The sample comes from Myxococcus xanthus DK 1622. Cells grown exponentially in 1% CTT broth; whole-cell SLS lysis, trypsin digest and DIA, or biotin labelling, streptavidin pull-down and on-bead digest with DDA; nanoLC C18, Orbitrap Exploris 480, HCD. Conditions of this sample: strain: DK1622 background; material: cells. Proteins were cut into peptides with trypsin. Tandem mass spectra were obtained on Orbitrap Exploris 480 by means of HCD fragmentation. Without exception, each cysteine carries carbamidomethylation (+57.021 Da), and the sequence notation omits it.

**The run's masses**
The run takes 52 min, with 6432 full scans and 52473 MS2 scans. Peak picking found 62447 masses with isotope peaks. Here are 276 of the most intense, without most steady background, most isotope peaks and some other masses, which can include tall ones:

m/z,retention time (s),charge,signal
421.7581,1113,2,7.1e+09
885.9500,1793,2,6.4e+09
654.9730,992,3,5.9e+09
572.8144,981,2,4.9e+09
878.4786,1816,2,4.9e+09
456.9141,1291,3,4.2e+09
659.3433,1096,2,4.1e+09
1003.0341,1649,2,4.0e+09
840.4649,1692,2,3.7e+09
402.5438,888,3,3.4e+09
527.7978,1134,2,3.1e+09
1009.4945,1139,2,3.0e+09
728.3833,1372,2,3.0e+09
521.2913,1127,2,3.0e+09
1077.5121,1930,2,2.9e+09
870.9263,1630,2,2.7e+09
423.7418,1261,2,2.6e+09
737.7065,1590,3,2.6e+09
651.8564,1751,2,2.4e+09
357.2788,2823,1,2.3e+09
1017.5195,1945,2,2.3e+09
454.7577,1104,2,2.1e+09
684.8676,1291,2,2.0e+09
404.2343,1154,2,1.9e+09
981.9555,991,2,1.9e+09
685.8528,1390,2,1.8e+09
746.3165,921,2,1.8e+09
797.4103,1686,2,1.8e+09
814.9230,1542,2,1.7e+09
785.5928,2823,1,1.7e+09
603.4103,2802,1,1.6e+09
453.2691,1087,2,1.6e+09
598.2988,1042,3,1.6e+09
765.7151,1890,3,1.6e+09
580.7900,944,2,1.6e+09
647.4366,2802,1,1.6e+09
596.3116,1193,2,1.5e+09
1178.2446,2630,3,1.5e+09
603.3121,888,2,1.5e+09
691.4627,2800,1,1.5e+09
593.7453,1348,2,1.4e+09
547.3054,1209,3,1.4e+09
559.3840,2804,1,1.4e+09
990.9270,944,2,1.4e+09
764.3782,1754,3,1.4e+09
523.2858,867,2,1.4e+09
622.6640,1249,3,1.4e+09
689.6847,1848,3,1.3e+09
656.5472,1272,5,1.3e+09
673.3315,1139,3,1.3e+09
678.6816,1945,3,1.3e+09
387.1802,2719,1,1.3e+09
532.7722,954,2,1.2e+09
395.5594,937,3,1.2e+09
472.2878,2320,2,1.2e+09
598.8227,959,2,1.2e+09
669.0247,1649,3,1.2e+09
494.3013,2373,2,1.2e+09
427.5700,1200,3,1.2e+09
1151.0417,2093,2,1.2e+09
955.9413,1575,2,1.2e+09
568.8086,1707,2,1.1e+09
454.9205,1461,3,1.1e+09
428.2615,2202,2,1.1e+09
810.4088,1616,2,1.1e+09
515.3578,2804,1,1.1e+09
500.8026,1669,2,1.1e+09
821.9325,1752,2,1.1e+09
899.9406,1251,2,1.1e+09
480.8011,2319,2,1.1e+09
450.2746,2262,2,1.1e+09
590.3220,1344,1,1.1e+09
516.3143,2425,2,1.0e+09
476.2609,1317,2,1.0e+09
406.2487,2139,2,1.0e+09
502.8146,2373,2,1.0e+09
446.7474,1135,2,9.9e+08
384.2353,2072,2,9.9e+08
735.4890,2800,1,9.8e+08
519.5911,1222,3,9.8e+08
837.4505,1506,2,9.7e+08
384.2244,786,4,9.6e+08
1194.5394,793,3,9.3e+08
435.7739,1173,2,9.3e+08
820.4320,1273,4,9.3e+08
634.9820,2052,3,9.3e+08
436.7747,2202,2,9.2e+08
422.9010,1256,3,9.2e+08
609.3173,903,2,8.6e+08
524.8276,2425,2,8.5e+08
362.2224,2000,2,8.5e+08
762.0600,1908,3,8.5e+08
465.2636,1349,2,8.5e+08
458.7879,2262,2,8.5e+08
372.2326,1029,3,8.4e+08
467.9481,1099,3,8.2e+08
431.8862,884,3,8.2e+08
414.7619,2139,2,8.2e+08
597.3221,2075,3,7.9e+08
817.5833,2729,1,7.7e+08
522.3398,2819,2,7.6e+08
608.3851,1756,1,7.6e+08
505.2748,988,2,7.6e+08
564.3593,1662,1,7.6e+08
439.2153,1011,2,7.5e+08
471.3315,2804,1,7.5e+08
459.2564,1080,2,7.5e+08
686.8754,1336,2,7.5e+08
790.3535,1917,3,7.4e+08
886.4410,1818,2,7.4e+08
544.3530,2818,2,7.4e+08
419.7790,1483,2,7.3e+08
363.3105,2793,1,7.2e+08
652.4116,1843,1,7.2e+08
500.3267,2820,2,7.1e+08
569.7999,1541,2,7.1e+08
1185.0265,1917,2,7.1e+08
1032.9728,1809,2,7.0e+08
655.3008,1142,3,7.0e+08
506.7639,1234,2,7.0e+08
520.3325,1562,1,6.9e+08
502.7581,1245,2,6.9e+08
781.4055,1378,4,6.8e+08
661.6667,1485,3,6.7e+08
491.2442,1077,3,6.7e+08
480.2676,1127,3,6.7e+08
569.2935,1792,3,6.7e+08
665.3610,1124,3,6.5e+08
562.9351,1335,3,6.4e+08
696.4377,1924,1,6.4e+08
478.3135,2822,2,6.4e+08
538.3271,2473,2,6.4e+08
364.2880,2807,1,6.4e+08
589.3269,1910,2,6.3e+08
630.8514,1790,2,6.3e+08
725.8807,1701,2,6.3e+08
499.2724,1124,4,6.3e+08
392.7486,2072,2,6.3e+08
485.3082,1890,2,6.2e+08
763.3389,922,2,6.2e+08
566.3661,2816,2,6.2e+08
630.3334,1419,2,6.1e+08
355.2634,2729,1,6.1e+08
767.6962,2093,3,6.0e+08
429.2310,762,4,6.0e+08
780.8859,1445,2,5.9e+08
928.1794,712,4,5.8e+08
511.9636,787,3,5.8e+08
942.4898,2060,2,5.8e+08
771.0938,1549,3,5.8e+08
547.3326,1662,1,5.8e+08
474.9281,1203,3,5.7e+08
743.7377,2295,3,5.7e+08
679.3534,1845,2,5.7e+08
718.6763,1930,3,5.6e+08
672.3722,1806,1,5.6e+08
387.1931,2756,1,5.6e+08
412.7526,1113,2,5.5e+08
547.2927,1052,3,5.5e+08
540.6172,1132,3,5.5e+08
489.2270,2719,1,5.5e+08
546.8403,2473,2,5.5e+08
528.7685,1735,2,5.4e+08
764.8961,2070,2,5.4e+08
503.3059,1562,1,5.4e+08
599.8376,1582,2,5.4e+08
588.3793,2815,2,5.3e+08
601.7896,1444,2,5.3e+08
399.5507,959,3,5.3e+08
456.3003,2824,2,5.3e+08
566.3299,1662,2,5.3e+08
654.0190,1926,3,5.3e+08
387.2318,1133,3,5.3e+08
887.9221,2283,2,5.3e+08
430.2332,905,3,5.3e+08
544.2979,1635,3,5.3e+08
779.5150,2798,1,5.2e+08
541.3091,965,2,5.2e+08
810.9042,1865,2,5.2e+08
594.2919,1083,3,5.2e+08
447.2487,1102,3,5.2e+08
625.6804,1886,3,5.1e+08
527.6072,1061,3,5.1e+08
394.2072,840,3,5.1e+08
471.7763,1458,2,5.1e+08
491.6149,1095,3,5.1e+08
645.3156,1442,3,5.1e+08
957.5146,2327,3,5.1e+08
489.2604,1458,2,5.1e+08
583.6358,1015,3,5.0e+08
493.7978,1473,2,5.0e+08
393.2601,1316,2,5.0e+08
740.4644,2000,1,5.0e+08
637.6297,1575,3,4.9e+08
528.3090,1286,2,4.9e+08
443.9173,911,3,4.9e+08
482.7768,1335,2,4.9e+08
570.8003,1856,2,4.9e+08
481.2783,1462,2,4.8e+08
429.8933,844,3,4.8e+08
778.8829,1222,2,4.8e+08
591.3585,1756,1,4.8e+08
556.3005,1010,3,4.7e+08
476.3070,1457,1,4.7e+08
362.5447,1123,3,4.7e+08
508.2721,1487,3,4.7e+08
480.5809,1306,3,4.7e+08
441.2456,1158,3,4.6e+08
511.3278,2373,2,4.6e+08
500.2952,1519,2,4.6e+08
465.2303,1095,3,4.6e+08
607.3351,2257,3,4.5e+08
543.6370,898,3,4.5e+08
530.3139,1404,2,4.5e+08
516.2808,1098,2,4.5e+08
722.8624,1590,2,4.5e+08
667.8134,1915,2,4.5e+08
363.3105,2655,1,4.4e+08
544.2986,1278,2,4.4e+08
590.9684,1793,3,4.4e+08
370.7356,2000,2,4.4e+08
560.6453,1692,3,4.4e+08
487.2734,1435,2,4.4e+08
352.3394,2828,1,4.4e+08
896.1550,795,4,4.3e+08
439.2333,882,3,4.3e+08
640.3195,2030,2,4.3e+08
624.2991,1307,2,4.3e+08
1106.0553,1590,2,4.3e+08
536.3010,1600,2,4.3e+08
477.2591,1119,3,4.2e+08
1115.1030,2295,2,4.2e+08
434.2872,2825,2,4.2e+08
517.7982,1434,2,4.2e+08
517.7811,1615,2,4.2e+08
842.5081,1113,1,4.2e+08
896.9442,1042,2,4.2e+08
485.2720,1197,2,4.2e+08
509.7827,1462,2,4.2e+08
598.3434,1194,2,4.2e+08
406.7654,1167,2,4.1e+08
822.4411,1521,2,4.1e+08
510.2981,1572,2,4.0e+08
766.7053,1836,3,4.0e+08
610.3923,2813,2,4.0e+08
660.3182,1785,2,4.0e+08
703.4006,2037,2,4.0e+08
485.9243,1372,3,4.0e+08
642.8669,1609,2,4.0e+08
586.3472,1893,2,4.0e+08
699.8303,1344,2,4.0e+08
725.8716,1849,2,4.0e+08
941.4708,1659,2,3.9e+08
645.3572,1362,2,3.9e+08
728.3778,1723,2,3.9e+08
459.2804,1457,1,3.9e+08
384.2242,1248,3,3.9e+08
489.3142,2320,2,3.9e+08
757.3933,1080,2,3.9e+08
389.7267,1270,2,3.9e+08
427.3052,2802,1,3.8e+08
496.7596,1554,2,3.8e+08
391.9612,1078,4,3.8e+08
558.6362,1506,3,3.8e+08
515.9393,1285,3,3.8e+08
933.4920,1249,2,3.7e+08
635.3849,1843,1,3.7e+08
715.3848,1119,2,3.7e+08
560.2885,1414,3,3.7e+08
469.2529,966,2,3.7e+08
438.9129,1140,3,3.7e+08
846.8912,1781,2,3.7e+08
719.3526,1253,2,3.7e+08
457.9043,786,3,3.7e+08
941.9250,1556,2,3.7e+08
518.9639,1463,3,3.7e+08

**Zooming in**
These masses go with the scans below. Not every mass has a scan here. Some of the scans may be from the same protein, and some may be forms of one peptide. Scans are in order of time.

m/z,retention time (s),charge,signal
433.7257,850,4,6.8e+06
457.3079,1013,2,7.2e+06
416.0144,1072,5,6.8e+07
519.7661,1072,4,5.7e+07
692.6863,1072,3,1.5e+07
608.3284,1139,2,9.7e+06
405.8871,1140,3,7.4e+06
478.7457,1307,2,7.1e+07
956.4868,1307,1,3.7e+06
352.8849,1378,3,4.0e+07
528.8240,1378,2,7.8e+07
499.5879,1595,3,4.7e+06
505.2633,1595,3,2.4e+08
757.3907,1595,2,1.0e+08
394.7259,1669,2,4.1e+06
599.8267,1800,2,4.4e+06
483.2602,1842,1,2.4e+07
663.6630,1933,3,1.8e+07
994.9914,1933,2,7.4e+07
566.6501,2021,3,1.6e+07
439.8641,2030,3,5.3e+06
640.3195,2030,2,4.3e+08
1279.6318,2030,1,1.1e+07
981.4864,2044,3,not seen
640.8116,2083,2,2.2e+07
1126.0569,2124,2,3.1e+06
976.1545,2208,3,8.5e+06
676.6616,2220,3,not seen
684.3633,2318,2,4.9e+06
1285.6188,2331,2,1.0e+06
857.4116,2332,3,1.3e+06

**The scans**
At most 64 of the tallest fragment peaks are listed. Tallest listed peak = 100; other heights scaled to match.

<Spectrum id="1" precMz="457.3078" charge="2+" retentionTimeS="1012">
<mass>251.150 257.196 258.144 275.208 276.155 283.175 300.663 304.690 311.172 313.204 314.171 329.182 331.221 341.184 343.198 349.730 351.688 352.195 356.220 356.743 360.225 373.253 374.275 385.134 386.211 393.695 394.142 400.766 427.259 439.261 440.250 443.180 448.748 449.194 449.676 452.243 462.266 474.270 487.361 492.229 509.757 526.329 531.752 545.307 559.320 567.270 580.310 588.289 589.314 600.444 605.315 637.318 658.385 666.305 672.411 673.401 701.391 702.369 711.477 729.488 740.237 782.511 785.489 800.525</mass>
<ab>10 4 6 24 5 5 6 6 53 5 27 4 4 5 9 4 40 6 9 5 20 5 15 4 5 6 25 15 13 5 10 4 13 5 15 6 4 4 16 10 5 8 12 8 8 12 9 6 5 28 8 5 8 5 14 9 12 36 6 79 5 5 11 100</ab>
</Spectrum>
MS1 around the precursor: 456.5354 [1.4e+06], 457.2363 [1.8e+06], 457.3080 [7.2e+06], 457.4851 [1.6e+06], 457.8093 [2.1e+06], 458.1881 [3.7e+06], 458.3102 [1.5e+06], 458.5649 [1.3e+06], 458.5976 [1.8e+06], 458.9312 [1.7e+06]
Assignment: IAELLVKK [99%]
From: Antifreeze protein (MXAN_5582, Q1D0V2)
Peak annotations: 257.196 y(2)-H2O | 275.208 y(2) | 314.171 b(3) | 356.220 internal-ELL | 374.275 y(3) | 400.766 y(7)++ | 427.259 b(4) | 487.361 y(4) | 600.444 y(5) | 711.477 y(6)-H2O | 729.488 y(6) | 782.511 y(7)-H2O | 800.525 y(7)

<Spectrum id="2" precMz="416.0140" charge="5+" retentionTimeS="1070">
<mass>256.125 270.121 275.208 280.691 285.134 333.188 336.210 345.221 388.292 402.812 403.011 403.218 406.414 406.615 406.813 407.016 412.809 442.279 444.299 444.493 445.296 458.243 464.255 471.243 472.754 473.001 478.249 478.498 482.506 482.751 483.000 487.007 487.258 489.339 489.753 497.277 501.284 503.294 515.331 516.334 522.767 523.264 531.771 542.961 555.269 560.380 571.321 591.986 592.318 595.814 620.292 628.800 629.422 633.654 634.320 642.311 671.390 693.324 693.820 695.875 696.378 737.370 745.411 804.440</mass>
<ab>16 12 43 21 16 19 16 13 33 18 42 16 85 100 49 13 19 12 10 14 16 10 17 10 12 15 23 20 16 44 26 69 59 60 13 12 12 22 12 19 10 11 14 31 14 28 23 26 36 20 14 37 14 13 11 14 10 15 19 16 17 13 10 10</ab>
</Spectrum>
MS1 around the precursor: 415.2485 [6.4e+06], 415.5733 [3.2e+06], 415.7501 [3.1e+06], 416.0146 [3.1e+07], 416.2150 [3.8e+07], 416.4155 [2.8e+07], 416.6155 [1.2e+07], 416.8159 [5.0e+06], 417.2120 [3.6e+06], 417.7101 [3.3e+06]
Assignment: MGNFHVSIKEEDEATLKK [99%]
From: Antifreeze protein (MXAN_5582, Q1D0V2)
Peak annotations: 275.208 y(2) | 280.691 y(5)++ | 336.210 y(6)-H2O++ | 388.292 y(3) | 458.243 y(8)-H2O++ | 464.255 y(12)+++ | 489.339 y(4) | 497.277 y(13)+++ | 522.767 y(9)-H2O++ | 523.264 y(9)-NH3++ | 531.771 y(9)++ | 542.961 y(14)+++ | 560.380 y(5) | 591.986 y(15)+++ | 592.318 y(15)+++ iso1 | 595.814 y(10)++ | 695.875 y(12)++ | 696.378 y(12)++ iso1 | 745.411 y(13)++ | 804.440 y(7)

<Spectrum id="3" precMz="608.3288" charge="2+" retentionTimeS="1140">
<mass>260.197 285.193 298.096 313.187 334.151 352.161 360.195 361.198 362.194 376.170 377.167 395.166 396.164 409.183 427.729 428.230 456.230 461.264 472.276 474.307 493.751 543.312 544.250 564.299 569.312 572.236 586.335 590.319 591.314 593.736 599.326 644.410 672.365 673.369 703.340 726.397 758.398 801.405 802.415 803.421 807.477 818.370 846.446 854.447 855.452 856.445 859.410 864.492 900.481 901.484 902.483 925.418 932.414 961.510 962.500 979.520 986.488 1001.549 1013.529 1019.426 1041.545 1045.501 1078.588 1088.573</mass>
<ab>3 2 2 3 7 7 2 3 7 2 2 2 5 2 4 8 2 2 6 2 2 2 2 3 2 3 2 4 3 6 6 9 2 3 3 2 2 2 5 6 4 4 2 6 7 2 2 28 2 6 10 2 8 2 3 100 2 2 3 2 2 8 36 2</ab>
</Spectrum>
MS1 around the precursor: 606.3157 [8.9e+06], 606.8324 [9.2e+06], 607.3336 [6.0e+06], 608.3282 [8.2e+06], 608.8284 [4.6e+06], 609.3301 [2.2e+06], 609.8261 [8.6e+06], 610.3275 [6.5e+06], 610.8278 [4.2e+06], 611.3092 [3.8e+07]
Assignment: HVDGYGLTVVR [99%]
From: Antifreeze protein (MXAN_5582, Q1D0V2)
Peak annotations: 285.193 y(5)-H2O++ | 334.151 b(3)-H2O | 352.161 b(3) | 409.183 b(4) | 474.307 y(4) | 599.326 precursor-H2O++ | 644.410 y(6) | 807.477 y(7) | 864.492 y(8) | 961.510 y(9)-H2O | 962.500 y(9)-NH3 | 979.520 y(9) | 1041.545 b(10) | 1078.588 y(10)

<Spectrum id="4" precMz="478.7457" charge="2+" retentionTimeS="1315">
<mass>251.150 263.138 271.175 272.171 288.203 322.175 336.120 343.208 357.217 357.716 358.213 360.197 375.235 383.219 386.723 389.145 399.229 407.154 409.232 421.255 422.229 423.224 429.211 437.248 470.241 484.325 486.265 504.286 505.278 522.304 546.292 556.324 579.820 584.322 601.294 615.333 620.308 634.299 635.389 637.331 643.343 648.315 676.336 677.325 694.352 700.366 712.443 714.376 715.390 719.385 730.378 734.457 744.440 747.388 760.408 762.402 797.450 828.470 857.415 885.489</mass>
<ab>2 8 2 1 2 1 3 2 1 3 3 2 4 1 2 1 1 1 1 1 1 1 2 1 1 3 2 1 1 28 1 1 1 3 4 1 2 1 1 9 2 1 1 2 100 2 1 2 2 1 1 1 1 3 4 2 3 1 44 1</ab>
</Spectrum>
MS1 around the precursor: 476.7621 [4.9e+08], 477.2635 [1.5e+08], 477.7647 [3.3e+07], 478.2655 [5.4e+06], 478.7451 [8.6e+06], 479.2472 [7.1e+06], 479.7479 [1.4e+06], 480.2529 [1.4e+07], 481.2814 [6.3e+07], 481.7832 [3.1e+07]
Assignment: VYGDFSIR [99%]
From: Antifreeze protein (MXAN_5582, Q1D0V2)
Peak annotations: 263.138 b(2) | 271.175 y(2)-NH3 | 288.203 y(2) | 336.120 internal-YGD | 358.213 y(3)-NH3 | 375.235 y(3) | 407.154 internal-GDFS | 429.211 y(7)++ | 505.278 y(4)-NH3 | 522.304 y(4) | 620.308 y(5)-NH3 | 637.331 y(5) | 676.336 y(6)-H2O | 677.325 y(6)-NH3 | 694.352 y(6) | 857.415 y(7)

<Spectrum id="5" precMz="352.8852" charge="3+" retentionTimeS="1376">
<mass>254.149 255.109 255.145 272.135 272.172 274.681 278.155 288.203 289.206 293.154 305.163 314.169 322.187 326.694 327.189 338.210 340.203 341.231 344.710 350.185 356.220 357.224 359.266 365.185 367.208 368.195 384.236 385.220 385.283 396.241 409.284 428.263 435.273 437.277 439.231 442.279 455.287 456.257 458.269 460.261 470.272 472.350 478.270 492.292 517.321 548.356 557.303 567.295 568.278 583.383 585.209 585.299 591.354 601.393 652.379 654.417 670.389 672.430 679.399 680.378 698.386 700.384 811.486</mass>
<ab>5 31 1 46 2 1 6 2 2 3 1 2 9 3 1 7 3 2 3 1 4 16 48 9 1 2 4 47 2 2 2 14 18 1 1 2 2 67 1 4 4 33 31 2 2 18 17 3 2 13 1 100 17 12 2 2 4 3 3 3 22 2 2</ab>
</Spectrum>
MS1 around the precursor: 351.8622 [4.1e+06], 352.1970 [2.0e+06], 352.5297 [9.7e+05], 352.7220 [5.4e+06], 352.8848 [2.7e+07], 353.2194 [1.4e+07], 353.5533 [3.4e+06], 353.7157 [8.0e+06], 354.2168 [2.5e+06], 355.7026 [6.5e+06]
Assignment: DRIAELLVK [99%]
From: Antifreeze protein (MXAN_5582, Q1D0V2)
Peak annotations: 255.109 b(2)-NH3 | 272.135 b(2) | 293.154 b(5)++ | 314.169 internal-IAE | 338.210 internal-ELL-H2O | 341.231 internal-RIA | 356.220 internal-ELL | 357.224 a(3) | 359.266 y(3) | 367.208 b(3)-H2O | 368.195 b(3)-NH3 | 385.220 b(3) | 428.263 a(4) | 439.231 b(4)-NH3 | 455.287 internal-ELLV | 456.257 b(4) | 470.272 internal-RIAE | 472.350 y(4) | 557.303 a(5) | 567.295 b(5)-H2O | 568.278 b(5)-NH3 | 583.383 y(5)-H2O | 585.299 b(5) | 601.393 y(5) | 654.417 y(6)-H2O | 670.389 a(6) | 672.430 y(6) | 680.378 b(6)-H2O | 698.386 b(6)

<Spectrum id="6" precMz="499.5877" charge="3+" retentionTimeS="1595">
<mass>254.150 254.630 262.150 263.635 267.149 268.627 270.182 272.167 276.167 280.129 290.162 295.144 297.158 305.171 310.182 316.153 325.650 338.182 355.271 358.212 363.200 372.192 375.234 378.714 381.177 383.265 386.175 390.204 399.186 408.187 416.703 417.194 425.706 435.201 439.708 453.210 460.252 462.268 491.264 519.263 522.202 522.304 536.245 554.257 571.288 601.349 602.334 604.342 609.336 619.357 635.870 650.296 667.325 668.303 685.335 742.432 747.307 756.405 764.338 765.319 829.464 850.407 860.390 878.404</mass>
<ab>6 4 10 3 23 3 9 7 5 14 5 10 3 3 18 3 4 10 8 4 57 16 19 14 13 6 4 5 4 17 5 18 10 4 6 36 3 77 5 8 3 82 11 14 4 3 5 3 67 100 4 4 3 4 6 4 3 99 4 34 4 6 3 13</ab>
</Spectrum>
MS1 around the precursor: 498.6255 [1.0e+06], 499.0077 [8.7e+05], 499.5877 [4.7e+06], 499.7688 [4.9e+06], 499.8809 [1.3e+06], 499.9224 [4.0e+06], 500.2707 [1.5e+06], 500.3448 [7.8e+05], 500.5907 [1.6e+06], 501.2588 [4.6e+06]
Assignment: HSLDTNN(-nh3)IPFLSR [75%]
From: Antifreeze protein (MXAN_5582, Q1D0V2), if the peptide is right
Peak annotations: 262.150 y(2) | 268.627 b(5)-H2O++ | 310.182 y(5)++ | 316.153 internal-SLD | 325.650 b(6)-H2O++ | 338.182 b(3) | 358.212 y(3)-NH3 | 375.234 y(3) | 435.201 b(4)-H2O | 439.708 b(8)++ | 453.210 b(4) | 522.304 y(4) | 536.245 b(5)-H2O | 554.257 b(5) | 571.288 y(10)-H2O++ | 601.349 y(5)-H2O | 602.334 y(5)-NH3 | 619.357 y(5) | 650.296 b(6)-H2O | 668.303 b(6) | 747.307 b(7)-H2O | 765.319 b(7) | 829.464 y(7) | 850.407 a(8) | 860.390 b(8)-H2O | 878.404 b(8)

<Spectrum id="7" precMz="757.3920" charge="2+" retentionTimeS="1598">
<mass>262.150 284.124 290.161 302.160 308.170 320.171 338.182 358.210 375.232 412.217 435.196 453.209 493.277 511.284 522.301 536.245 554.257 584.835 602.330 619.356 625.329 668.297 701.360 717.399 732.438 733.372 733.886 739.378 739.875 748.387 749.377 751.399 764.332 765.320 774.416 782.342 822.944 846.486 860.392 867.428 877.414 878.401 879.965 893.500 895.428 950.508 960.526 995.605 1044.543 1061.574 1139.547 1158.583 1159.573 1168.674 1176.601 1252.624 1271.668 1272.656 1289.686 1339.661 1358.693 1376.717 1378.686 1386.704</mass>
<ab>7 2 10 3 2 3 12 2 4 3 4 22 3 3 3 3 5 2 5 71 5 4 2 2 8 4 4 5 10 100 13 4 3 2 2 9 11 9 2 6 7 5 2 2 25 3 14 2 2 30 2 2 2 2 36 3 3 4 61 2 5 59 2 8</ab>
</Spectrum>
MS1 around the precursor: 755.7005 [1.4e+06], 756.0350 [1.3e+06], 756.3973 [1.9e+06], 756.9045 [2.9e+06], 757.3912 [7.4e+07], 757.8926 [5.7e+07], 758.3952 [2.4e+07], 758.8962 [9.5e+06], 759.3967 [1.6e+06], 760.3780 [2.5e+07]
Assignment: HSLDTNNIPFLSR [99%]
From: Antifreeze protein (MXAN_5582, Q1D0V2)
Peak annotations: 262.150 y(2) | 320.171 b(3)-H2O | 338.182 b(3) | 358.210 y(3)-NH3 | 375.232 y(3) | 435.196 b(4)-H2O | 453.209 b(4) | 522.301 y(4) | 536.245 b(5)-H2O | 554.257 b(5) | 602.330 y(5)-NH3 | 619.356 y(5) | 668.297 b(6) | 732.438 y(6) | 748.387 precursor-H2O++ | 764.332 b(7)-H2O | 765.320 b(7)-NH3 | 782.342 b(7) | 846.486 y(7) | 867.428 a(8) | 877.414 b(8)-H2O | 878.401 b(8)-NH3 | 895.428 b(8) | 960.526 y(8) | 1044.543 y(9)-NH3 | 1061.574 y(9) | 1139.547 b(10) | 1158.583 y(10)-H2O | 1159.573 y(10)-NH3 | 1176.601 y(10) | 1252.624 b(11) | 1271.668 y(11)-H2O | 1272.656 y(11)-NH3 | 1289.686 y(11) | 1339.661 b(12) | 1358.693 y(12)-H2O | 1376.717 y(12)

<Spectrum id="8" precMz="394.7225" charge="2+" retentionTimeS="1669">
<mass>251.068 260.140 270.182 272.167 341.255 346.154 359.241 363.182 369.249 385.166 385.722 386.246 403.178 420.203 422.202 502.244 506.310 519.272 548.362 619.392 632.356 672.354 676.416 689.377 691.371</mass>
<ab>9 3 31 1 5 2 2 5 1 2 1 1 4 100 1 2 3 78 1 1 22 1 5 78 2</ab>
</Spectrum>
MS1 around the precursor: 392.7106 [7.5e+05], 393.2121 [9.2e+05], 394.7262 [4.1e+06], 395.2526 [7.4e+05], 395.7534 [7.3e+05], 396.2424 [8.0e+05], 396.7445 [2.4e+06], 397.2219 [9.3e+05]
Assignment: VGLVGMGR [90%]
From: Antifreeze protein (MXAN_5582, Q1D0V2)
Peak annotations: 260.140 y(5)++ | 270.182 b(3) | 341.255 a(4) | 346.154 y(3)-NH3 | 363.182 y(3) | 369.249 b(4) | 385.722 precursor-H2O++ | 403.178 y(4)-NH3 | 420.203 y(4) | 502.244 y(5)-NH3 | 519.272 y(5) | 632.356 y(6) | 672.354 y(7)-NH3 | 689.377 y(7)

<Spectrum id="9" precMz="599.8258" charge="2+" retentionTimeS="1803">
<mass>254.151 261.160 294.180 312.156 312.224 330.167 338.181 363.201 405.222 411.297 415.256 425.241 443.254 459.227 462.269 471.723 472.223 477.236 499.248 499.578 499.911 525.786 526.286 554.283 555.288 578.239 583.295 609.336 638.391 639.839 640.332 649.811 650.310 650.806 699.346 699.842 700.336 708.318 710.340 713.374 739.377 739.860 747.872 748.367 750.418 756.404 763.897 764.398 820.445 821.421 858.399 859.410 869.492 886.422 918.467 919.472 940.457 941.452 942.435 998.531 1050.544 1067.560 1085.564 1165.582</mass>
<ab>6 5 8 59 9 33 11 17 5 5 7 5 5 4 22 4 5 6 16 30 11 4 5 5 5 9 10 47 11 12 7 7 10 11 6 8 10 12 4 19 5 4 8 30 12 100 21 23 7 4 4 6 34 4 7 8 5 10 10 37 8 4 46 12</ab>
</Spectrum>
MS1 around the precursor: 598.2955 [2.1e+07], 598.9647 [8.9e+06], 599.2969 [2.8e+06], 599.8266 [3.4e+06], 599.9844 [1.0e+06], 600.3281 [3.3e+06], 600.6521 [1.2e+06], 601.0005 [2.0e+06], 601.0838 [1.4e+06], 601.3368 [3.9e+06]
Assignment: ISEIFFVSTR [99%]
From: Antifreeze protein (MXAN_5582, Q1D0V2)
Peak annotations: 261.160 internal-IF | 312.156 b(3)-H2O | 330.167 b(3) | 363.201 y(3) | 415.256 a(4) | 425.241 b(4)-H2O | 443.254 b(4) | 462.269 y(4) | 477.236 internal-SEIF | 609.336 y(5) | 739.377 y(6)-NH3 | 756.404 y(6) | 869.492 y(7) | 998.531 y(8) | 1067.560 y(9)-H2O | 1085.564 y(9)

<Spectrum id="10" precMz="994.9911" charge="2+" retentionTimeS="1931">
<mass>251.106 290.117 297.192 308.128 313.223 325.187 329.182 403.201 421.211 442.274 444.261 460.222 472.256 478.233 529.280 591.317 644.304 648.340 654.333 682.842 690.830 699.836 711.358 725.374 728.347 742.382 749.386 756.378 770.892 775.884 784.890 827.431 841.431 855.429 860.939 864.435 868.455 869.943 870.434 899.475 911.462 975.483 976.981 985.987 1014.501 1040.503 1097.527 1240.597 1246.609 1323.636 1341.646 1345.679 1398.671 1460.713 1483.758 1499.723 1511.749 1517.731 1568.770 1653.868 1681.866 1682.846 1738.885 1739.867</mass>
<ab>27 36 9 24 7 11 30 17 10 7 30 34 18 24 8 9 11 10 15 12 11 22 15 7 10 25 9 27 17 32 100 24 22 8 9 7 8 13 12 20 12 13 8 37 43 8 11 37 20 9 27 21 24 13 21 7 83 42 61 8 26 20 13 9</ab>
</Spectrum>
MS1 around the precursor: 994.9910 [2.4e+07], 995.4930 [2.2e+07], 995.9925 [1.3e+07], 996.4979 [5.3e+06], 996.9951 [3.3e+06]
Assignment: FGGPIGDVRDPETGLGIGTM [99%]
From: Antifreeze protein (MXAN_5582, Q1D0V2)
Peak annotations: 251.106 y(2) | 290.117 y(3)-H2O | 308.128 y(3) | 325.187 internal-GGPI | 329.182 internal-TGLG | 403.201 y(4)-H2O | 421.211 y(4) | 444.261 a(5) | 460.222 y(5)-H2O | 472.256 b(5) | 478.233 y(5) | 529.280 b(6) | 591.317 y(6) | 644.304 b(7) | 648.340 y(7) | 690.830 b(14)-H2O++ | 699.836 b(14)++ | 749.386 y(8) | 756.378 b(15)++ | 775.884 b(16)-H2O++ | 784.890 b(16)++ | 841.431 b(17)++ | 855.429 y(17)-H2O++ | 860.939 b(18)-H2O++ | 864.435 y(17)++ | 869.943 b(18)++ | 899.475 b(9) | 911.462 b(19)-H2O++ | 975.483 y(10) | 985.987 precursor-H2O++ | 1014.501 b(10) | 1240.597 b(12) | 1246.609 y(12) | 1323.636 b(13)-H2O | 1341.646 b(13) | 1345.679 y(13) | 1398.671 b(14) | 1460.713 y(14) | 1483.758 a(15) | 1499.723 y(15)-H2O | 1511.749 b(15) | 1517.731 y(15) | 1568.770 b(16) | 1653.868 a(17) | 1681.866 b(17) | 1738.885 b(18)

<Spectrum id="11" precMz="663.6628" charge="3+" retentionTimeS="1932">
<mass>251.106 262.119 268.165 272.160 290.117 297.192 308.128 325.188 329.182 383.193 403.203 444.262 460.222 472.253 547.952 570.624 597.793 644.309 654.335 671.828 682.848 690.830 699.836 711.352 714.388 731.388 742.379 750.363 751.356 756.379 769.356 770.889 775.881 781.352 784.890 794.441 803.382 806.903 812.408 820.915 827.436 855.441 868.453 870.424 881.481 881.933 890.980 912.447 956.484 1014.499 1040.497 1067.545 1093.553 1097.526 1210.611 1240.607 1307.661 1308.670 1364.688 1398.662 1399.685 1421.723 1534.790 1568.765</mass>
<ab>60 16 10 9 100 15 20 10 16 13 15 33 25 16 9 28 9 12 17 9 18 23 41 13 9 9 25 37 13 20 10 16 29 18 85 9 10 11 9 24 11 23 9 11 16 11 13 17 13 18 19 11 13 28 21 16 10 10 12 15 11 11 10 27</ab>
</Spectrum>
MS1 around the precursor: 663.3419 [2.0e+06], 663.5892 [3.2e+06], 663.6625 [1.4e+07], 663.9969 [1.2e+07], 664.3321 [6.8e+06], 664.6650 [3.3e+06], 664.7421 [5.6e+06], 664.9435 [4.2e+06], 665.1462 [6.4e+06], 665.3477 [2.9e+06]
The same neutral mass as scan 10, at another charge and at about the same time. Shared peaks include scan 10's b(12), b(14), b(14)++, b(15)++, b(16), b(16)++, y(2) and y(3).
Assignment: FGGPIGDVRDPETGLGIGTM [99%]
From: Antifreeze protein (MXAN_5582, Q1D0V2)
Peak annotations: 251.106 y(2) | 262.119 b(3) | 268.165 internal-GPI | 272.160 internal-TGL | 290.117 y(3)-H2O | 308.128 y(3) | 325.188 internal-GGPI | 329.182 internal-TGLG | 383.193 internal-PIGD | 403.203 y(4)-H2O | 444.262 a(5) | 460.222 y(5)-H2O | 472.253 b(5) | 644.309 b(7) | 690.830 b(14)-H2O++ | 699.836 b(14)++ | 750.363 y(15)-H2O++ | 756.379 b(15)++ | 775.881 b(16)-H2O++ | 784.890 b(16)++ | 806.903 y(16)-H2O++ | 855.441 y(17)-H2O++ | 912.447 y(19)-H2O++ | 1014.499 b(10) | 1093.553 b(11)-H2O | 1240.607 b(12) | 1398.662 b(14) | 1568.765 b(16)

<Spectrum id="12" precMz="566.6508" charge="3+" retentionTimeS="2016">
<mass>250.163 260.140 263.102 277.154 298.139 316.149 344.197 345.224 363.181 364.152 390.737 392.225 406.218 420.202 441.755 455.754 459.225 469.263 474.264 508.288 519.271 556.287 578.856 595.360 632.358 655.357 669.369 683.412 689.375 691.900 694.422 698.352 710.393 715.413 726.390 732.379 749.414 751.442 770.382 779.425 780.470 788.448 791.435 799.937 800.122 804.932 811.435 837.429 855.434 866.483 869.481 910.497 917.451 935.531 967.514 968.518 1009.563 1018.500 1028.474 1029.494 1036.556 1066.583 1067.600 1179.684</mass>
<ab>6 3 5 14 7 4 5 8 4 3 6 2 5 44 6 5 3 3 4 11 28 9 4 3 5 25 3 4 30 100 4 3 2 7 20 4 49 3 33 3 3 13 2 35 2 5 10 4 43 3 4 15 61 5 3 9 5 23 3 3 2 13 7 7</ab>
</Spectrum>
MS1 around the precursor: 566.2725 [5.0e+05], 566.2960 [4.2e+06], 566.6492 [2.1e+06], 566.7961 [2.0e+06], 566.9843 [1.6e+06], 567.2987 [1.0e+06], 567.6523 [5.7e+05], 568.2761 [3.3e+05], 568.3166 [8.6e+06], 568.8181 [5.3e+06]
Relative to scan 8, this peptide measures about 909.50 Da heavier. Shared peaks include that scan's y(3), y(4), y(5), y(5)++, y(6) and y(7). Moved by the same mass: that scan's b(3) to 1179.684 (b(11) here).
Assignment: VTDPERLVVGLVGMGR [99%]
From: Antifreeze protein (MXAN_5582, Q1D0V2)
Peak annotations: 260.140 y(5)++ | 298.139 b(3)-H2O | 316.149 b(3) | 363.181 y(3) | 406.218 b(7)++ | 420.202 y(4) | 455.754 b(8)++ | 519.271 y(5) | 578.856 y(11)++ | 595.360 internal-PERLV | 632.358 y(6) | 689.375 y(7) | 691.900 y(13)++ | 694.422 internal-PERLVV | 698.352 b(6) | 749.414 y(14)++ | 788.448 y(8) | 791.435 y(15)-NH3++ | 799.937 y(15)++ | 811.435 b(7) | 910.497 b(8) | 1009.563 b(9) | 1066.583 b(10) | 1179.684 b(11)
Probably co-isolated: YLEGLSFFR [z=2] - 277.154 b(2) | 556.287 y(4) | 669.369 y(5) | 726.390 y(6) | 855.434 y(7) | 968.518 y(8)

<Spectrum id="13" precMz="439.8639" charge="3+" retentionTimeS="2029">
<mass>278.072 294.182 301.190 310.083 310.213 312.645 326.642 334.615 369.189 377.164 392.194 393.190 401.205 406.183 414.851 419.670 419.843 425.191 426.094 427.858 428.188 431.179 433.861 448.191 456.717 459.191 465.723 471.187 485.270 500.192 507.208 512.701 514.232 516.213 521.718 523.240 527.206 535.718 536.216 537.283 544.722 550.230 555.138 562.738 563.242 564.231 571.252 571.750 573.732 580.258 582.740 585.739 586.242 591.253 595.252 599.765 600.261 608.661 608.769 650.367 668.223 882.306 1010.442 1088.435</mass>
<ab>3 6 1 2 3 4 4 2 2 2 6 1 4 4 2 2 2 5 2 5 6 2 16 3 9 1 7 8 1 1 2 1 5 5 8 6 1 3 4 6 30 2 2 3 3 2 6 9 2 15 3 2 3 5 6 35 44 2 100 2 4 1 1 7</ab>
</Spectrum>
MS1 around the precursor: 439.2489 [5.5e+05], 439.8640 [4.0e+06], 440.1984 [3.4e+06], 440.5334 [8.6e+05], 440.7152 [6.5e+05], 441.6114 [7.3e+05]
Assignment: TGNDELLGWFK with a calcium ion in place of two protons (+37.947 Da); the site is not settled [90%]
From: Antifreeze protein (MXAN_5582, Q1D0V2)
Peak annotations: 294.182 y(2) | 406.183 y(10)+++ | 426.094 b(4) | 433.861 precursor-H2O+++ | 514.232 y(8)-H2O++ | 523.240 y(8)++ | 537.283 y(4) | 555.138 b(5) | 571.252 y(9)-H2O++ | 571.750 y(9)-NH3++ | 580.258 y(9)++ | 599.765 y(10)-H2O++ | 600.261 y(10)-NH3++ | 608.769 y(10)++ | 650.367 y(5) | 668.223 b(6)

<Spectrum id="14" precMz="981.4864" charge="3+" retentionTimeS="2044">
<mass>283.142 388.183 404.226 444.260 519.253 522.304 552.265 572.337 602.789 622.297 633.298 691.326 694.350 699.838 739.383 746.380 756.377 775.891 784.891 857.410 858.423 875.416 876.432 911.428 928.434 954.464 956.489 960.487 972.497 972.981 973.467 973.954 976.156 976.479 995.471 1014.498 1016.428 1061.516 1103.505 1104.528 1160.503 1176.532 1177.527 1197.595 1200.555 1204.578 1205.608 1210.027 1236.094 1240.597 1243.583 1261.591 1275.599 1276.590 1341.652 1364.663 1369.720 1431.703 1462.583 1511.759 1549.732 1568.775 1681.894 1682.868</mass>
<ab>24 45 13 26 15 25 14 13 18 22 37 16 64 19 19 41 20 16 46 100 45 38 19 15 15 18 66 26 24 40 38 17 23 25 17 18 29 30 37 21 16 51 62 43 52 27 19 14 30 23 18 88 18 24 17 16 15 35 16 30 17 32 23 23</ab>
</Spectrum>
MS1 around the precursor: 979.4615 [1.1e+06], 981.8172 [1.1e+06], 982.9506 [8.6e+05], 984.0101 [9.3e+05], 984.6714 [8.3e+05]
Against scan 10, this peptide measures about 953.47 Da heavier. The peaks in common include that scan's b(10), b(12), b(13), b(14)++, b(15), b(15)++, b(16) and b(16)++. Shifted by that mass: scan 10's y(2) to 1204.578 (y(10) here), y(3) to 1261.591 (y(11) here), y(5) to 1431.703 (y(13) here).
Assignment: FGGPIGDVRDPETGLGIGTM(ox)VYGDFSIR [99%]
From: Antifreeze protein (MXAN_5582, Q1D0V2)
Peak annotations: 522.304 y(4) | 552.265 y(9)++ | 602.789 y(10)++ | 622.297 y(11)-H2O++ | 691.326 b(14)-NH3++ | 694.350 y(6) | 699.838 b(14)++ | 756.377 b(15)++ | 775.891 b(16)-H2O++ | 784.891 b(16)++ | 857.410 y(7) | 956.489 y(8) | 1014.498 b(10) | 1103.505 y(9) | 1197.595 y(11)-CH4SO | 1204.578 y(10) | 1236.094 y(23)++ | 1240.597 b(12) | 1243.583 y(11)-H2O | 1261.591 y(11) | 1275.599 b(25)-H2O++ | 1341.652 b(13) | 1431.703 y(13) | 1511.759 b(15) | 1568.775 b(16)

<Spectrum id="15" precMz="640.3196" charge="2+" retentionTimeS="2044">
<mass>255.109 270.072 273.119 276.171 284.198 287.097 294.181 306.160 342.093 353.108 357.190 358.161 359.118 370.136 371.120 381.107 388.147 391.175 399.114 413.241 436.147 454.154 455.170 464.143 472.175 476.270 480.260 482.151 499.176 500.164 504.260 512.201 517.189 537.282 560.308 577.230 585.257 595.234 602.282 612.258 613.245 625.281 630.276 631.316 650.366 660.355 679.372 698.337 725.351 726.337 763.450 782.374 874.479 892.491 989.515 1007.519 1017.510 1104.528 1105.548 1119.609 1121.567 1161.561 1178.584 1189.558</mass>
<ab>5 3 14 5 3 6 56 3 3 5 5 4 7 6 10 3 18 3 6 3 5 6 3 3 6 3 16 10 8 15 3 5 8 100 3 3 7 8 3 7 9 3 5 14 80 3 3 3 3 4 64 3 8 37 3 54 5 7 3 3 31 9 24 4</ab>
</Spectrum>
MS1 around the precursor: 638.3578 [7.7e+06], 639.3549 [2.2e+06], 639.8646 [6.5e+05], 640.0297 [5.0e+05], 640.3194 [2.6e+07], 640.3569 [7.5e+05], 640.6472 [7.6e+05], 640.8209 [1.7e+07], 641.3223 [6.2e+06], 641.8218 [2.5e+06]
Relative to scan 13, this peptide measures about 37.95 Da lighter. The peaks in common include that scan's y(2), y(4) and y(5). Shifted by that mass, divided by the ion's charge: scan 13's b(4) to 388.147, b(5) to 517.189, b(6) to 630.276, y(8)++ to 504.260.
Assignment: TGNDELLGWFK [99%]
From: Antifreeze protein (MXAN_5582, Q1D0V2)
Peak annotations: 255.109 b(3)-H2O | 273.119 b(3) | 276.171 y(2)-H2O | 284.198 internal-LLG | 287.097 internal-GND | 294.181 y(2) | 357.190 internal-LGW | 358.161 internal-DEL | 359.118 internal-NDE | 370.136 b(4)-H2O | 371.120 b(4)-NH3 | 388.147 b(4) | 391.175 internal-GWF | 413.241 internal-ELLG | 480.260 y(3) | 499.176 b(5)-H2O | 500.164 b(5)-NH3 | 504.260 y(8)++ | 517.189 b(5) | 537.282 y(4) | 602.282 a(6) | 612.258 b(6)-H2O | 613.245 b(6)-NH3 | 630.276 b(6) | 631.316 precursor-H2O++ | 650.366 y(5) | 725.351 b(7)-H2O | 726.337 b(7)-NH3 | 763.450 y(6) | 782.374 b(8)-H2O | 874.479 y(7)-H2O | 892.491 y(7) | 989.515 y(8)-H2O | 1007.519 y(8) | 1104.528 y(9)-NH3 | 1121.567 y(9) | 1161.561 y(10)-NH3 | 1178.584 y(10)

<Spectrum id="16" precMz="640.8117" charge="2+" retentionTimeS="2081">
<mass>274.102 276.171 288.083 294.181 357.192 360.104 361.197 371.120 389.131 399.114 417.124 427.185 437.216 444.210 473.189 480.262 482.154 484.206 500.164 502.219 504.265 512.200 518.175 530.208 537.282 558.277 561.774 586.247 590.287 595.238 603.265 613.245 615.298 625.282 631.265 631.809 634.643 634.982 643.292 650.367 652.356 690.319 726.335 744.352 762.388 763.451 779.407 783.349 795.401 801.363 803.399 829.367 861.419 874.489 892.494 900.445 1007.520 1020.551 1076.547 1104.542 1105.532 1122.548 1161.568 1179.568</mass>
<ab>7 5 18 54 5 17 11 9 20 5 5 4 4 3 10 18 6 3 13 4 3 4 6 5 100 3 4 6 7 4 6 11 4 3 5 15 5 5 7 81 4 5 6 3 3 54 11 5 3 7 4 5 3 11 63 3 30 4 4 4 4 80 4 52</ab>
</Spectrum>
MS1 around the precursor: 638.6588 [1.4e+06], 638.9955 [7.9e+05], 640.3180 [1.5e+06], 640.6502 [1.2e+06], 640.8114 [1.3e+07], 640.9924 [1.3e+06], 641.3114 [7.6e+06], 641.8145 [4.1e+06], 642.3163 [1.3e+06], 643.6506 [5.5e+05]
Against scan 15, this peptide measures about 0.98 Da heavier. Recurring here: scan 15's y(2), y(3), y(4), y(5), y(6), y(7), y(8) and y(8)++. Moved by the same mass: scan 15's b(3) to 274.102, b(4) to 389.131, b(5) to 518.175, y(9) to 1122.548, y(10) to 1179.568.
Assignment: TGN(deam)DELLGWFK [99%]
From: Antifreeze protein (MXAN_5582, Q1D0V2)
Peak annotations: 274.102 b(3) | 276.171 y(2)-H2O | 288.083 internal-GN(deam)D | 294.181 y(2) | 357.192 internal-LGW | 360.104 internal-N(deam)DE | 371.120 b(4)-H2O | 389.131 b(4) | 417.124 internal-GN(deam)DE | 473.189 internal-N(deam)DEL | 480.262 y(3) | 500.164 b(5)-H2O | 504.265 y(8)++ | 518.175 b(5) | 537.282 y(4) | 561.774 y(9)++ | 590.287 y(10)++ | 613.245 b(6)-H2O | 631.809 precursor-H2O++ | 650.367 y(5) | 726.335 b(7)-H2O | 763.451 y(6) | 783.349 b(8)-H2O | 801.363 b(8) | 874.489 y(7)-H2O | 892.494 y(7) | 1007.520 y(8) | 1104.542 y(9)-H2O | 1122.548 y(9) | 1161.568 y(10)-H2O | 1179.568 y(10)

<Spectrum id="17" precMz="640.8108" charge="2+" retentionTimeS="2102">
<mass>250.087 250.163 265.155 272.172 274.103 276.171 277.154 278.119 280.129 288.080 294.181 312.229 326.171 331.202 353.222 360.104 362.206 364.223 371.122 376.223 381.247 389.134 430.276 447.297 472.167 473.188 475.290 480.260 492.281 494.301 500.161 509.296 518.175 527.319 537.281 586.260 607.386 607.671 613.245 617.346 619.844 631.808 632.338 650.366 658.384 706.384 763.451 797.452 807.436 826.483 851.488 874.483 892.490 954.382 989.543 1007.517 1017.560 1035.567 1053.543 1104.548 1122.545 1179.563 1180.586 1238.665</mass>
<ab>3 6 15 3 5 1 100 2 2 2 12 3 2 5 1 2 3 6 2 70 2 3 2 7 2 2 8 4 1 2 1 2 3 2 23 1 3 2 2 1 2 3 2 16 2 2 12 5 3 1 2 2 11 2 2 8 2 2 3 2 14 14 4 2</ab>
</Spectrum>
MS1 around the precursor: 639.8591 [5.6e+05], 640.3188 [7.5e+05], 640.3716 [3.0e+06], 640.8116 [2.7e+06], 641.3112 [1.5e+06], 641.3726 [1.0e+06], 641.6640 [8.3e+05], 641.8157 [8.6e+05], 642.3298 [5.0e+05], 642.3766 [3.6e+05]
The same precursor as scan 16 and at about the same time. The peaks in common include that scan's y(3), y(4), y(5), y(6), y(7), y(8), y(9) and y(10).
Assignment: TGN(deam)DELLGWFK [99%]
From: Antifreeze protein (MXAN_5582, Q1D0V2)
Peak annotations: 274.103 b(3) | 276.171 y(2)-H2O | 277.154 y(2)-NH3 | 288.080 internal-GN(deam)D | 294.181 y(2) | 360.104 internal-N(deam)DE | 371.122 b(4)-H2O | 389.134 b(4) | 473.188 internal-N(deam)DEL | 480.260 y(3) | 500.161 b(5)-H2O | 518.175 b(5) | 537.281 y(4) | 613.245 b(6)-H2O | 631.808 precursor-H2O++ | 650.366 y(5) | 763.451 y(6) | 874.483 y(7)-H2O | 892.490 y(7) | 1007.517 y(8) | 1122.545 y(9) | 1179.563 y(10)

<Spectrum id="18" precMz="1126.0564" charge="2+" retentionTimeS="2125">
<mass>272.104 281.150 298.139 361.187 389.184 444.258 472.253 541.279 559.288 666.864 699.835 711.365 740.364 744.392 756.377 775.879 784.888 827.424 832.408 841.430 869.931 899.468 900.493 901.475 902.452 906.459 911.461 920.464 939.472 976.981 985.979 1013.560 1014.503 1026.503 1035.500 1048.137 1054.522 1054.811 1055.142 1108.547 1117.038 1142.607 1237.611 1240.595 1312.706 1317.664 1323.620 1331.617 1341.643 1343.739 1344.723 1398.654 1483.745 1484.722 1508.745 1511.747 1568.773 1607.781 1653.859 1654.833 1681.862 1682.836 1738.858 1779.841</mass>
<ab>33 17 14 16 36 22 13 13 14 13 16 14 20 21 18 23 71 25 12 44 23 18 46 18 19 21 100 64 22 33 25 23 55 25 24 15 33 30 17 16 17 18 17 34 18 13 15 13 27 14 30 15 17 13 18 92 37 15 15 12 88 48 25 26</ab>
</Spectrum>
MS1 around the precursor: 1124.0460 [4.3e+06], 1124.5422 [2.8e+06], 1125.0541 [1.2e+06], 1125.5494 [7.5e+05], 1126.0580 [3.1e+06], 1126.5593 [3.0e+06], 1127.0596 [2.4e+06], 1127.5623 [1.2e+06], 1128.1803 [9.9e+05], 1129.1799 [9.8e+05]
Against scan 10, this peptide measures about 262.13 Da heavier. Recurring here: that scan's b(15), b(15)++, b(16), b(16)++, b(17), b(17)++, b(18) and b(18)++. Shifted by that mass: scan 10's y(5) to 740.364 (y(7) here), y(10) to 1237.611 (y(12) here), y(12) to 1508.745 (y(14) here), y(13) to 1607.781 (y(15) here), y(15) to 1779.841 (y(17) here).
Assignment: FGGPIGDVRDPETGLGIGTMVY [99%]
From: Antifreeze protein (MXAN_5582, Q1D0V2)
Peak annotations: 281.150 y(2) | 389.184 internal-GTMV | 444.258 a(5) | 472.253 b(5) | 699.835 b(14)++ | 740.364 y(7) | 756.377 b(15)++ | 775.879 b(16)-H2O++ | 784.888 b(16)++ | 841.430 b(17)++ | 869.931 b(18)++ | 899.468 b(9) | 911.461 b(19)-H2O++ | 920.464 b(19)++ | 976.981 b(20)-H2O++ | 985.979 b(20)++ | 1014.503 b(10) | 1026.503 b(21)-H2O++ | 1035.500 b(21)++ | 1117.038 precursor-H2O++ | 1237.611 y(12) | 1240.595 b(12) | 1323.620 b(13)-H2O | 1341.643 b(13) | 1398.654 b(14) | 1483.745 a(15) | 1508.745 y(14) | 1511.747 b(15) | 1568.773 b(16) | 1607.781 y(15) | 1653.859 a(17) | 1681.862 b(17) | 1738.858 b(18) | 1779.841 y(17)

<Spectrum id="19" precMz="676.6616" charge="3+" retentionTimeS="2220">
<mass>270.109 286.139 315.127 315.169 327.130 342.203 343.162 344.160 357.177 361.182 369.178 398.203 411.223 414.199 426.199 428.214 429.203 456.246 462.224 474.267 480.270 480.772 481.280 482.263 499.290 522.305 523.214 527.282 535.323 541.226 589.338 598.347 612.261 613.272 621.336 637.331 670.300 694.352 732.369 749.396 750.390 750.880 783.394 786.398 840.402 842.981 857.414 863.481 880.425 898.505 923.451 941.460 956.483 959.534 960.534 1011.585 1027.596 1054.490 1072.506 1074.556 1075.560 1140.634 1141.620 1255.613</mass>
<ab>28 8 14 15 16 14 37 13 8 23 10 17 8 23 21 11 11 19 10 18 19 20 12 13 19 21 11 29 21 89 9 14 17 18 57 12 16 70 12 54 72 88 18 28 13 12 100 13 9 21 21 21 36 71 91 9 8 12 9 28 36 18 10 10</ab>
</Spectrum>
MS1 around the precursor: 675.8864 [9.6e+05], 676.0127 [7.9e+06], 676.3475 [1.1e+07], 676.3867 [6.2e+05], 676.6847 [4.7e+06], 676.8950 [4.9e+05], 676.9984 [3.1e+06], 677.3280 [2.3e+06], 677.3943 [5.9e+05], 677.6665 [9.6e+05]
Relative to scan 4, this peptide measures about 1071.49 Da heavier. Shared peaks include that scan's y(4), y(5), y(6), y(7) and y(7)++.
Assignment: DPETGLGIGTMVYGDFSIR [99%]
From: Antifreeze protein (MXAN_5582, Q1D0V2)
Peak annotations: 429.203 y(7)++ | 522.305 y(4) | 613.272 b(6) | 637.331 y(5) | 670.300 b(7) | 694.352 y(6) | 783.394 b(8) | 840.402 b(9) | 857.414 y(7) | 923.451 b(10)-H2O | 941.460 b(10) | 956.483 y(8) | 1054.490 b(11)-H2O | 1072.506 b(11)
Probably co-isolated: GGEVLAPGDGVDPLQFIDAR [z=3] - 343.162 b(4) | 361.182 y(3) | 456.246 b(5) | 474.267 y(4) | 527.282 b(6) | 621.336 y(5) | 749.396 y(6) | 959.534 y(8) | 1074.556 y(9)

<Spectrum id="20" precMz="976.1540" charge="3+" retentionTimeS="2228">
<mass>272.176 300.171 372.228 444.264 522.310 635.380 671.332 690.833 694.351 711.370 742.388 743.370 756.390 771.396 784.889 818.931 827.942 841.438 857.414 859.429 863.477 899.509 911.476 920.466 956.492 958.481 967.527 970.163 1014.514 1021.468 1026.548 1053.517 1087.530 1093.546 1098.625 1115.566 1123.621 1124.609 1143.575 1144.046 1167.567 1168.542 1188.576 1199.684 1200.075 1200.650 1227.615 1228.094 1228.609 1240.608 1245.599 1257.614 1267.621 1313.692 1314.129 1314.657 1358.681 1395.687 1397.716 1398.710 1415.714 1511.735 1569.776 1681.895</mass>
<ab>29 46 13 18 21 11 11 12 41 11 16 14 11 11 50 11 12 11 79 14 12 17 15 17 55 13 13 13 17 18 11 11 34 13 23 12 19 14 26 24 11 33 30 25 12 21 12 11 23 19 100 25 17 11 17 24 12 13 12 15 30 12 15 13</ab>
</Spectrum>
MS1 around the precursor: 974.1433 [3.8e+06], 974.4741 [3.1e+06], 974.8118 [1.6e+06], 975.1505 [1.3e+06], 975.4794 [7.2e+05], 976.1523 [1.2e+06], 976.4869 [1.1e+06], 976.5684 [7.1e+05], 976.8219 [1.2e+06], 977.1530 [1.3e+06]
Against scan 14, this peptide measures about 16.00 Da lighter. The peaks in common include scan 14's b(12), b(15), b(15)++, b(16)++, y(4), y(6), y(7) and y(8). Shifted by that mass, divided by the ion's charge: that scan's y(9) to 1087.530, y(10) to 1188.576, y(11) to 1245.599, y(13) to 1415.714, y(23)++ to 1228.094.
Assignment: FGGPIGDVRDPETGLGIGTMVYGDFSIR [99%]
From: Antifreeze protein (MXAN_5582, Q1D0V2)
Peak annotations: 522.310 y(4) | 671.332 b(13)++ | 690.833 b(14)-H2O++ | 694.351 y(6) | 743.370 b(8) | 756.390 b(15)++ | 784.889 b(16)++ | 841.438 b(17)++ | 857.414 y(7) | 911.476 b(19)-H2O++ | 920.466 b(19)++ | 956.492 y(8) | 970.163 precursor-H2O+++ | 1014.514 b(10) | 1087.530 y(9) | 1093.546 b(11)-H2O | 1188.576 y(10) | 1228.094 y(23)++ | 1240.608 b(12) | 1245.599 y(11) | 1267.621 b(25)-H2O++ | 1358.681 y(12) | 1397.716 y(13)-H2O | 1398.710 y(13)-H2O iso1 | 1415.714 y(13) | 1511.735 b(15)

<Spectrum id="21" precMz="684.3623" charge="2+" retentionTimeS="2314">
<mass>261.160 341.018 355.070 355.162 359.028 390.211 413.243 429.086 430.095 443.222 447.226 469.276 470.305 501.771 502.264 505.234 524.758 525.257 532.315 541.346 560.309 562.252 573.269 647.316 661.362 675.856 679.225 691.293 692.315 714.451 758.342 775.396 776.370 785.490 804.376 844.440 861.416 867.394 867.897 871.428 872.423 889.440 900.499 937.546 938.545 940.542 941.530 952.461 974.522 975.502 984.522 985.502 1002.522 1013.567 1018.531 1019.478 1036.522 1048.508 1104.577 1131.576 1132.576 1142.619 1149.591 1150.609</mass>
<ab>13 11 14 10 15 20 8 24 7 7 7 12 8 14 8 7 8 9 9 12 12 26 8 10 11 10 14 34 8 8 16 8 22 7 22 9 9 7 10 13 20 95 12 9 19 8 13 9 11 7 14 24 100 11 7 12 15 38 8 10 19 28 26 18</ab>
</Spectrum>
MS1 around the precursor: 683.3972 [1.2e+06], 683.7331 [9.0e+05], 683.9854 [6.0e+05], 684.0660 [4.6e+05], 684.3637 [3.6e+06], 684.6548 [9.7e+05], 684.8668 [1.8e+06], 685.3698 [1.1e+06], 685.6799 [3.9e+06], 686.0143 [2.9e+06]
Assignment: LIEGFTGGNLFIS [99%]
From: Antifreeze protein (MXAN_5582, Q1D0V2)
Peak annotations: 413.243 b(4) | 447.226 internal-IEGF | 532.315 a(5) | 560.309 b(5) | 661.362 b(6) | 675.856 precursor-NH3++ | 775.396 b(8) | 871.428 b(9)-H2O | 872.423 b(9)-NH3 | 889.440 b(9) | 984.522 b(10)-H2O | 985.502 b(10)-NH3 | 1002.522 b(10) | 1131.576 b(11)-H2O | 1132.576 b(11)-NH3 | 1149.591 b(11)

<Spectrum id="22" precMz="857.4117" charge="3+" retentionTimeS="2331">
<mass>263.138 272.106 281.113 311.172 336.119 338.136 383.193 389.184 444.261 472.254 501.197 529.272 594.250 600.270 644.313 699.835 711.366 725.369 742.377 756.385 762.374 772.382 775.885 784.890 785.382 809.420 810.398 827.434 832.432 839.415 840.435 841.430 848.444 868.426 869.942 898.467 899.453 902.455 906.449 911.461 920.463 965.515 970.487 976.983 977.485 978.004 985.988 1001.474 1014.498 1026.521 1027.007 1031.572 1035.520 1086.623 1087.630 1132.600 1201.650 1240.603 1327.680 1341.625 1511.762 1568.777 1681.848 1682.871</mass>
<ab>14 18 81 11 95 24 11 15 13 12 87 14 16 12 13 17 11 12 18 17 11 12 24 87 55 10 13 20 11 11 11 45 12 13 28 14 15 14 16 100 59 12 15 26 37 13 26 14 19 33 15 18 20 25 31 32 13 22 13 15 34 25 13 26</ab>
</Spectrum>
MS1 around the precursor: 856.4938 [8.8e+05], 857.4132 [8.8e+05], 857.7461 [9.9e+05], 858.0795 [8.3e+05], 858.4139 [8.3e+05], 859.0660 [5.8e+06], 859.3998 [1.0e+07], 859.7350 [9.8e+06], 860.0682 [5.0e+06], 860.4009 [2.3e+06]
Compared with scan 18, this peptide measures about 319.12 Da heavier. Recurring here: that scan's b(16), b(16)++, b(17), b(17)++, b(18)++, b(19)++, b(20)++ and b(21)++. Moved by the same mass: scan 18's y(2) to 600.270 (y(5) here).
Assignment: FGGPIGDVRDPETGLGIGTMVYGDF [99%]
From: Antifreeze protein (MXAN_5582, Q1D0V2)
Peak annotations: 263.138 internal-VY | 281.113 y(2) | 336.119 internal-YGD | 338.136 y(3) | 383.193 internal-PIGD | 389.184 internal-GTMV | 444.261 a(5) | 472.254 b(5) | 501.197 y(4) | 529.272 b(6) | 600.270 y(5) | 644.313 b(7) | 699.835 b(14)++ | 725.369 b(8)-H2O | 756.385 b(15)++ | 775.885 b(16)-H2O++ | 784.890 b(16)++ | 832.432 b(17)-H2O++ | 841.430 b(17)++ | 869.942 b(18)++ | 911.461 b(19)-H2O++ | 920.463 b(19)++ | 976.983 b(20)-H2O++ | 977.485 b(20)-NH3++ | 985.988 b(20)++ | 1014.498 b(10) | 1026.521 b(21)-H2O++ | 1027.007 b(21)-NH3++ | 1035.520 b(21)++ | 1240.603 b(12) | 1341.625 b(13) | 1511.762 b(15) | 1568.777 b(16) | 1681.848 b(17)

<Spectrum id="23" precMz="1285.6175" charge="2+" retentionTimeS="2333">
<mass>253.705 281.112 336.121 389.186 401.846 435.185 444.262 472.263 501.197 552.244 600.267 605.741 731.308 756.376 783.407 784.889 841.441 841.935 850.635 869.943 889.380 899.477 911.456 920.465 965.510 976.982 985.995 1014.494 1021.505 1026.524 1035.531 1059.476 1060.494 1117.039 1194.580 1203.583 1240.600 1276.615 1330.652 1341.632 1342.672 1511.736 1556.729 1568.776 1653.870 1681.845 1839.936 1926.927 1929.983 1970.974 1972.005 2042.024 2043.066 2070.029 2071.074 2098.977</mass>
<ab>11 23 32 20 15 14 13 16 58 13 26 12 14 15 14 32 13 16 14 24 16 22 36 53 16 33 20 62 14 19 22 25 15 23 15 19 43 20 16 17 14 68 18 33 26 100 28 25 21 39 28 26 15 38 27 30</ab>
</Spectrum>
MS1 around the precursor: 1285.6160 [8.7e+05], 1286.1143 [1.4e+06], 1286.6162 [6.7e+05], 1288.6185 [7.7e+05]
Same neutral mass as scan 22, at another charge and at about the same time. The peaks in common include that scan's b(17)++, b(18)++, b(19)++, b(20)++, b(21)++, y(2), y(4) and y(5).
Assignment: FGGPIGDVRDPETGLGIGTMVYGDF [99%]
From: Antifreeze protein (MXAN_5582, Q1D0V2)
Peak annotations: 281.112 y(2) | 336.121 internal-YGD | 389.186 internal-GTMV | 435.185 internal-VYGD | 444.262 a(5) | 472.263 b(5) | 501.197 y(4) | 600.267 y(5) | 731.308 y(6) | 756.376 b(15)++ | 784.889 b(16)++ | 841.441 b(17)++ | 841.935 b(17)++ iso1 | 869.943 b(18)++ | 889.380 y(8) | 899.477 b(9) | 911.456 b(19)-H2O++ | 920.465 b(19)++ | 976.982 b(20)-H2O++ | 985.995 b(20)++ | 1014.494 b(10) | 1026.524 b(21)-H2O++ | 1035.531 b(21)++ | 1059.476 y(10) | 1117.039 b(22)++ | 1194.580 b(24)-NH3++ | 1203.583 y(24)-NH3++ | 1240.600 b(12) | 1276.615 precursor-H2O++ | 1330.652 y(13) | 1341.632 b(13) | 1511.736 b(15) | 1556.729 y(15) | 1568.776 b(16) | 1653.870 a(17) | 1681.845 b(17) | 1839.936 b(19) | 1926.927 y(18) | 1970.974 b(20) | 2070.029 b(21) | 2098.977 y(20)

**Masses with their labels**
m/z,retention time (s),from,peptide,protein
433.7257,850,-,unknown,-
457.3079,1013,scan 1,IAELLVKK,Antifreeze protein (Q1D0V2)
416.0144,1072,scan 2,MGNFHVSIKEEDEATLKK,Antifreeze protein (Q1D0V2)
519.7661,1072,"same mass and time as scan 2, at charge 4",MGNFHVSIKEEDEATLKK,Antifreeze protein (Q1D0V2)
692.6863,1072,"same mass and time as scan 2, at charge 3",MGNFHVSIKEEDEATLKK,Antifreeze protein (Q1D0V2)
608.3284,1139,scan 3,HVDGYGLTVVR,Antifreeze protein (Q1D0V2)
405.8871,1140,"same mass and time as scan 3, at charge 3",HVDGYGLTVVR,Antifreeze protein (Q1D0V2)
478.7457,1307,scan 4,VYGDFSIR,Antifreeze protein (Q1D0V2)
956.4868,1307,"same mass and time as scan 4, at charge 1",VYGDFSIR,Antifreeze protein (Q1D0V2)
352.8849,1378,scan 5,DRIAELLVK,Antifreeze protein (Q1D0V2)
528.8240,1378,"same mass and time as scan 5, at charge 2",DRIAELLVK,Antifreeze protein (Q1D0V2)
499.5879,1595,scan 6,HSLDTNN(-nh3)IPFLSR (uncertain),"Antifreeze protein (Q1D0V2), if the peptide is right"
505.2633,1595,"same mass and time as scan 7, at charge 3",HSLDTNNIPFLSR,Antifreeze protein (Q1D0V2)
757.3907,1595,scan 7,HSLDTNNIPFLSR,Antifreeze protein (Q1D0V2)
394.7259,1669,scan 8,VGLVGMGR,Antifreeze protein (Q1D0V2)
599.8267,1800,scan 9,ISEIFFVSTR,Antifreeze protein (Q1D0V2)
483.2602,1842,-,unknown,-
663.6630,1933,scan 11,FGGPIGDVRDPETGLGIGTM,Antifreeze protein (Q1D0V2)
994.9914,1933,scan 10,FGGPIGDVRDPETGLGIGTM,Antifreeze protein (Q1D0V2)
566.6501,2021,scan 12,VTDPERLVVGLVGMGR,Antifreeze protein (Q1D0V2)
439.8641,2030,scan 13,"TGNDELLGWFK plus a calcium ion in place of two protons (+37.947 Da), site not determined",Antifreeze protein (Q1D0V2)
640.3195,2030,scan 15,TGNDELLGWFK,Antifreeze protein (Q1D0V2)
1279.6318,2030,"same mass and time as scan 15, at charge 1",TGNDELLGWFK,Antifreeze protein (Q1D0V2)
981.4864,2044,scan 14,FGGPIGDVRDPETGLGIGTM(ox)VYGDFSIR,Antifreeze protein (Q1D0V2)
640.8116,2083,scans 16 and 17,TGN(deam)DELLGWFK,Antifreeze protein (Q1D0V2)
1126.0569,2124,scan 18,FGGPIGDVRDPETGLGIGTMVY,Antifreeze protein (Q1D0V2)
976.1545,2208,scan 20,FGGPIGDVRDPETGLGIGTMVYGDFSIR,Antifreeze protein (Q1D0V2)
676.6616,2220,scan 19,DPETGLGIGTMVYGDFSIR,Antifreeze protein (Q1D0V2)
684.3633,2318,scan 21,LIEGFTGGNLFIS,Antifreeze protein (Q1D0V2)
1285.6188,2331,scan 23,FGGPIGDVRDPETGLGIGTMVYGDF,Antifreeze protein (Q1D0V2)
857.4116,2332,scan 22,FGGPIGDVRDPETGLGIGTMVYGDF,Antifreeze protein (Q1D0V2)

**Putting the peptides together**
- Scans 1, 2, 3, 4, 5, 7, 8, 9, 10, 11, 12, 13, 14, 15, 16, 17, 18, 19, 20, 21, 22 and 23: 16 peptides of Antifreeze protein (MXAN_5582, Q1D0V2). These scans cover residues 66-99, 106-160, 169-178 and 205-233 of its 349 residues. Scan 6 may belong here too.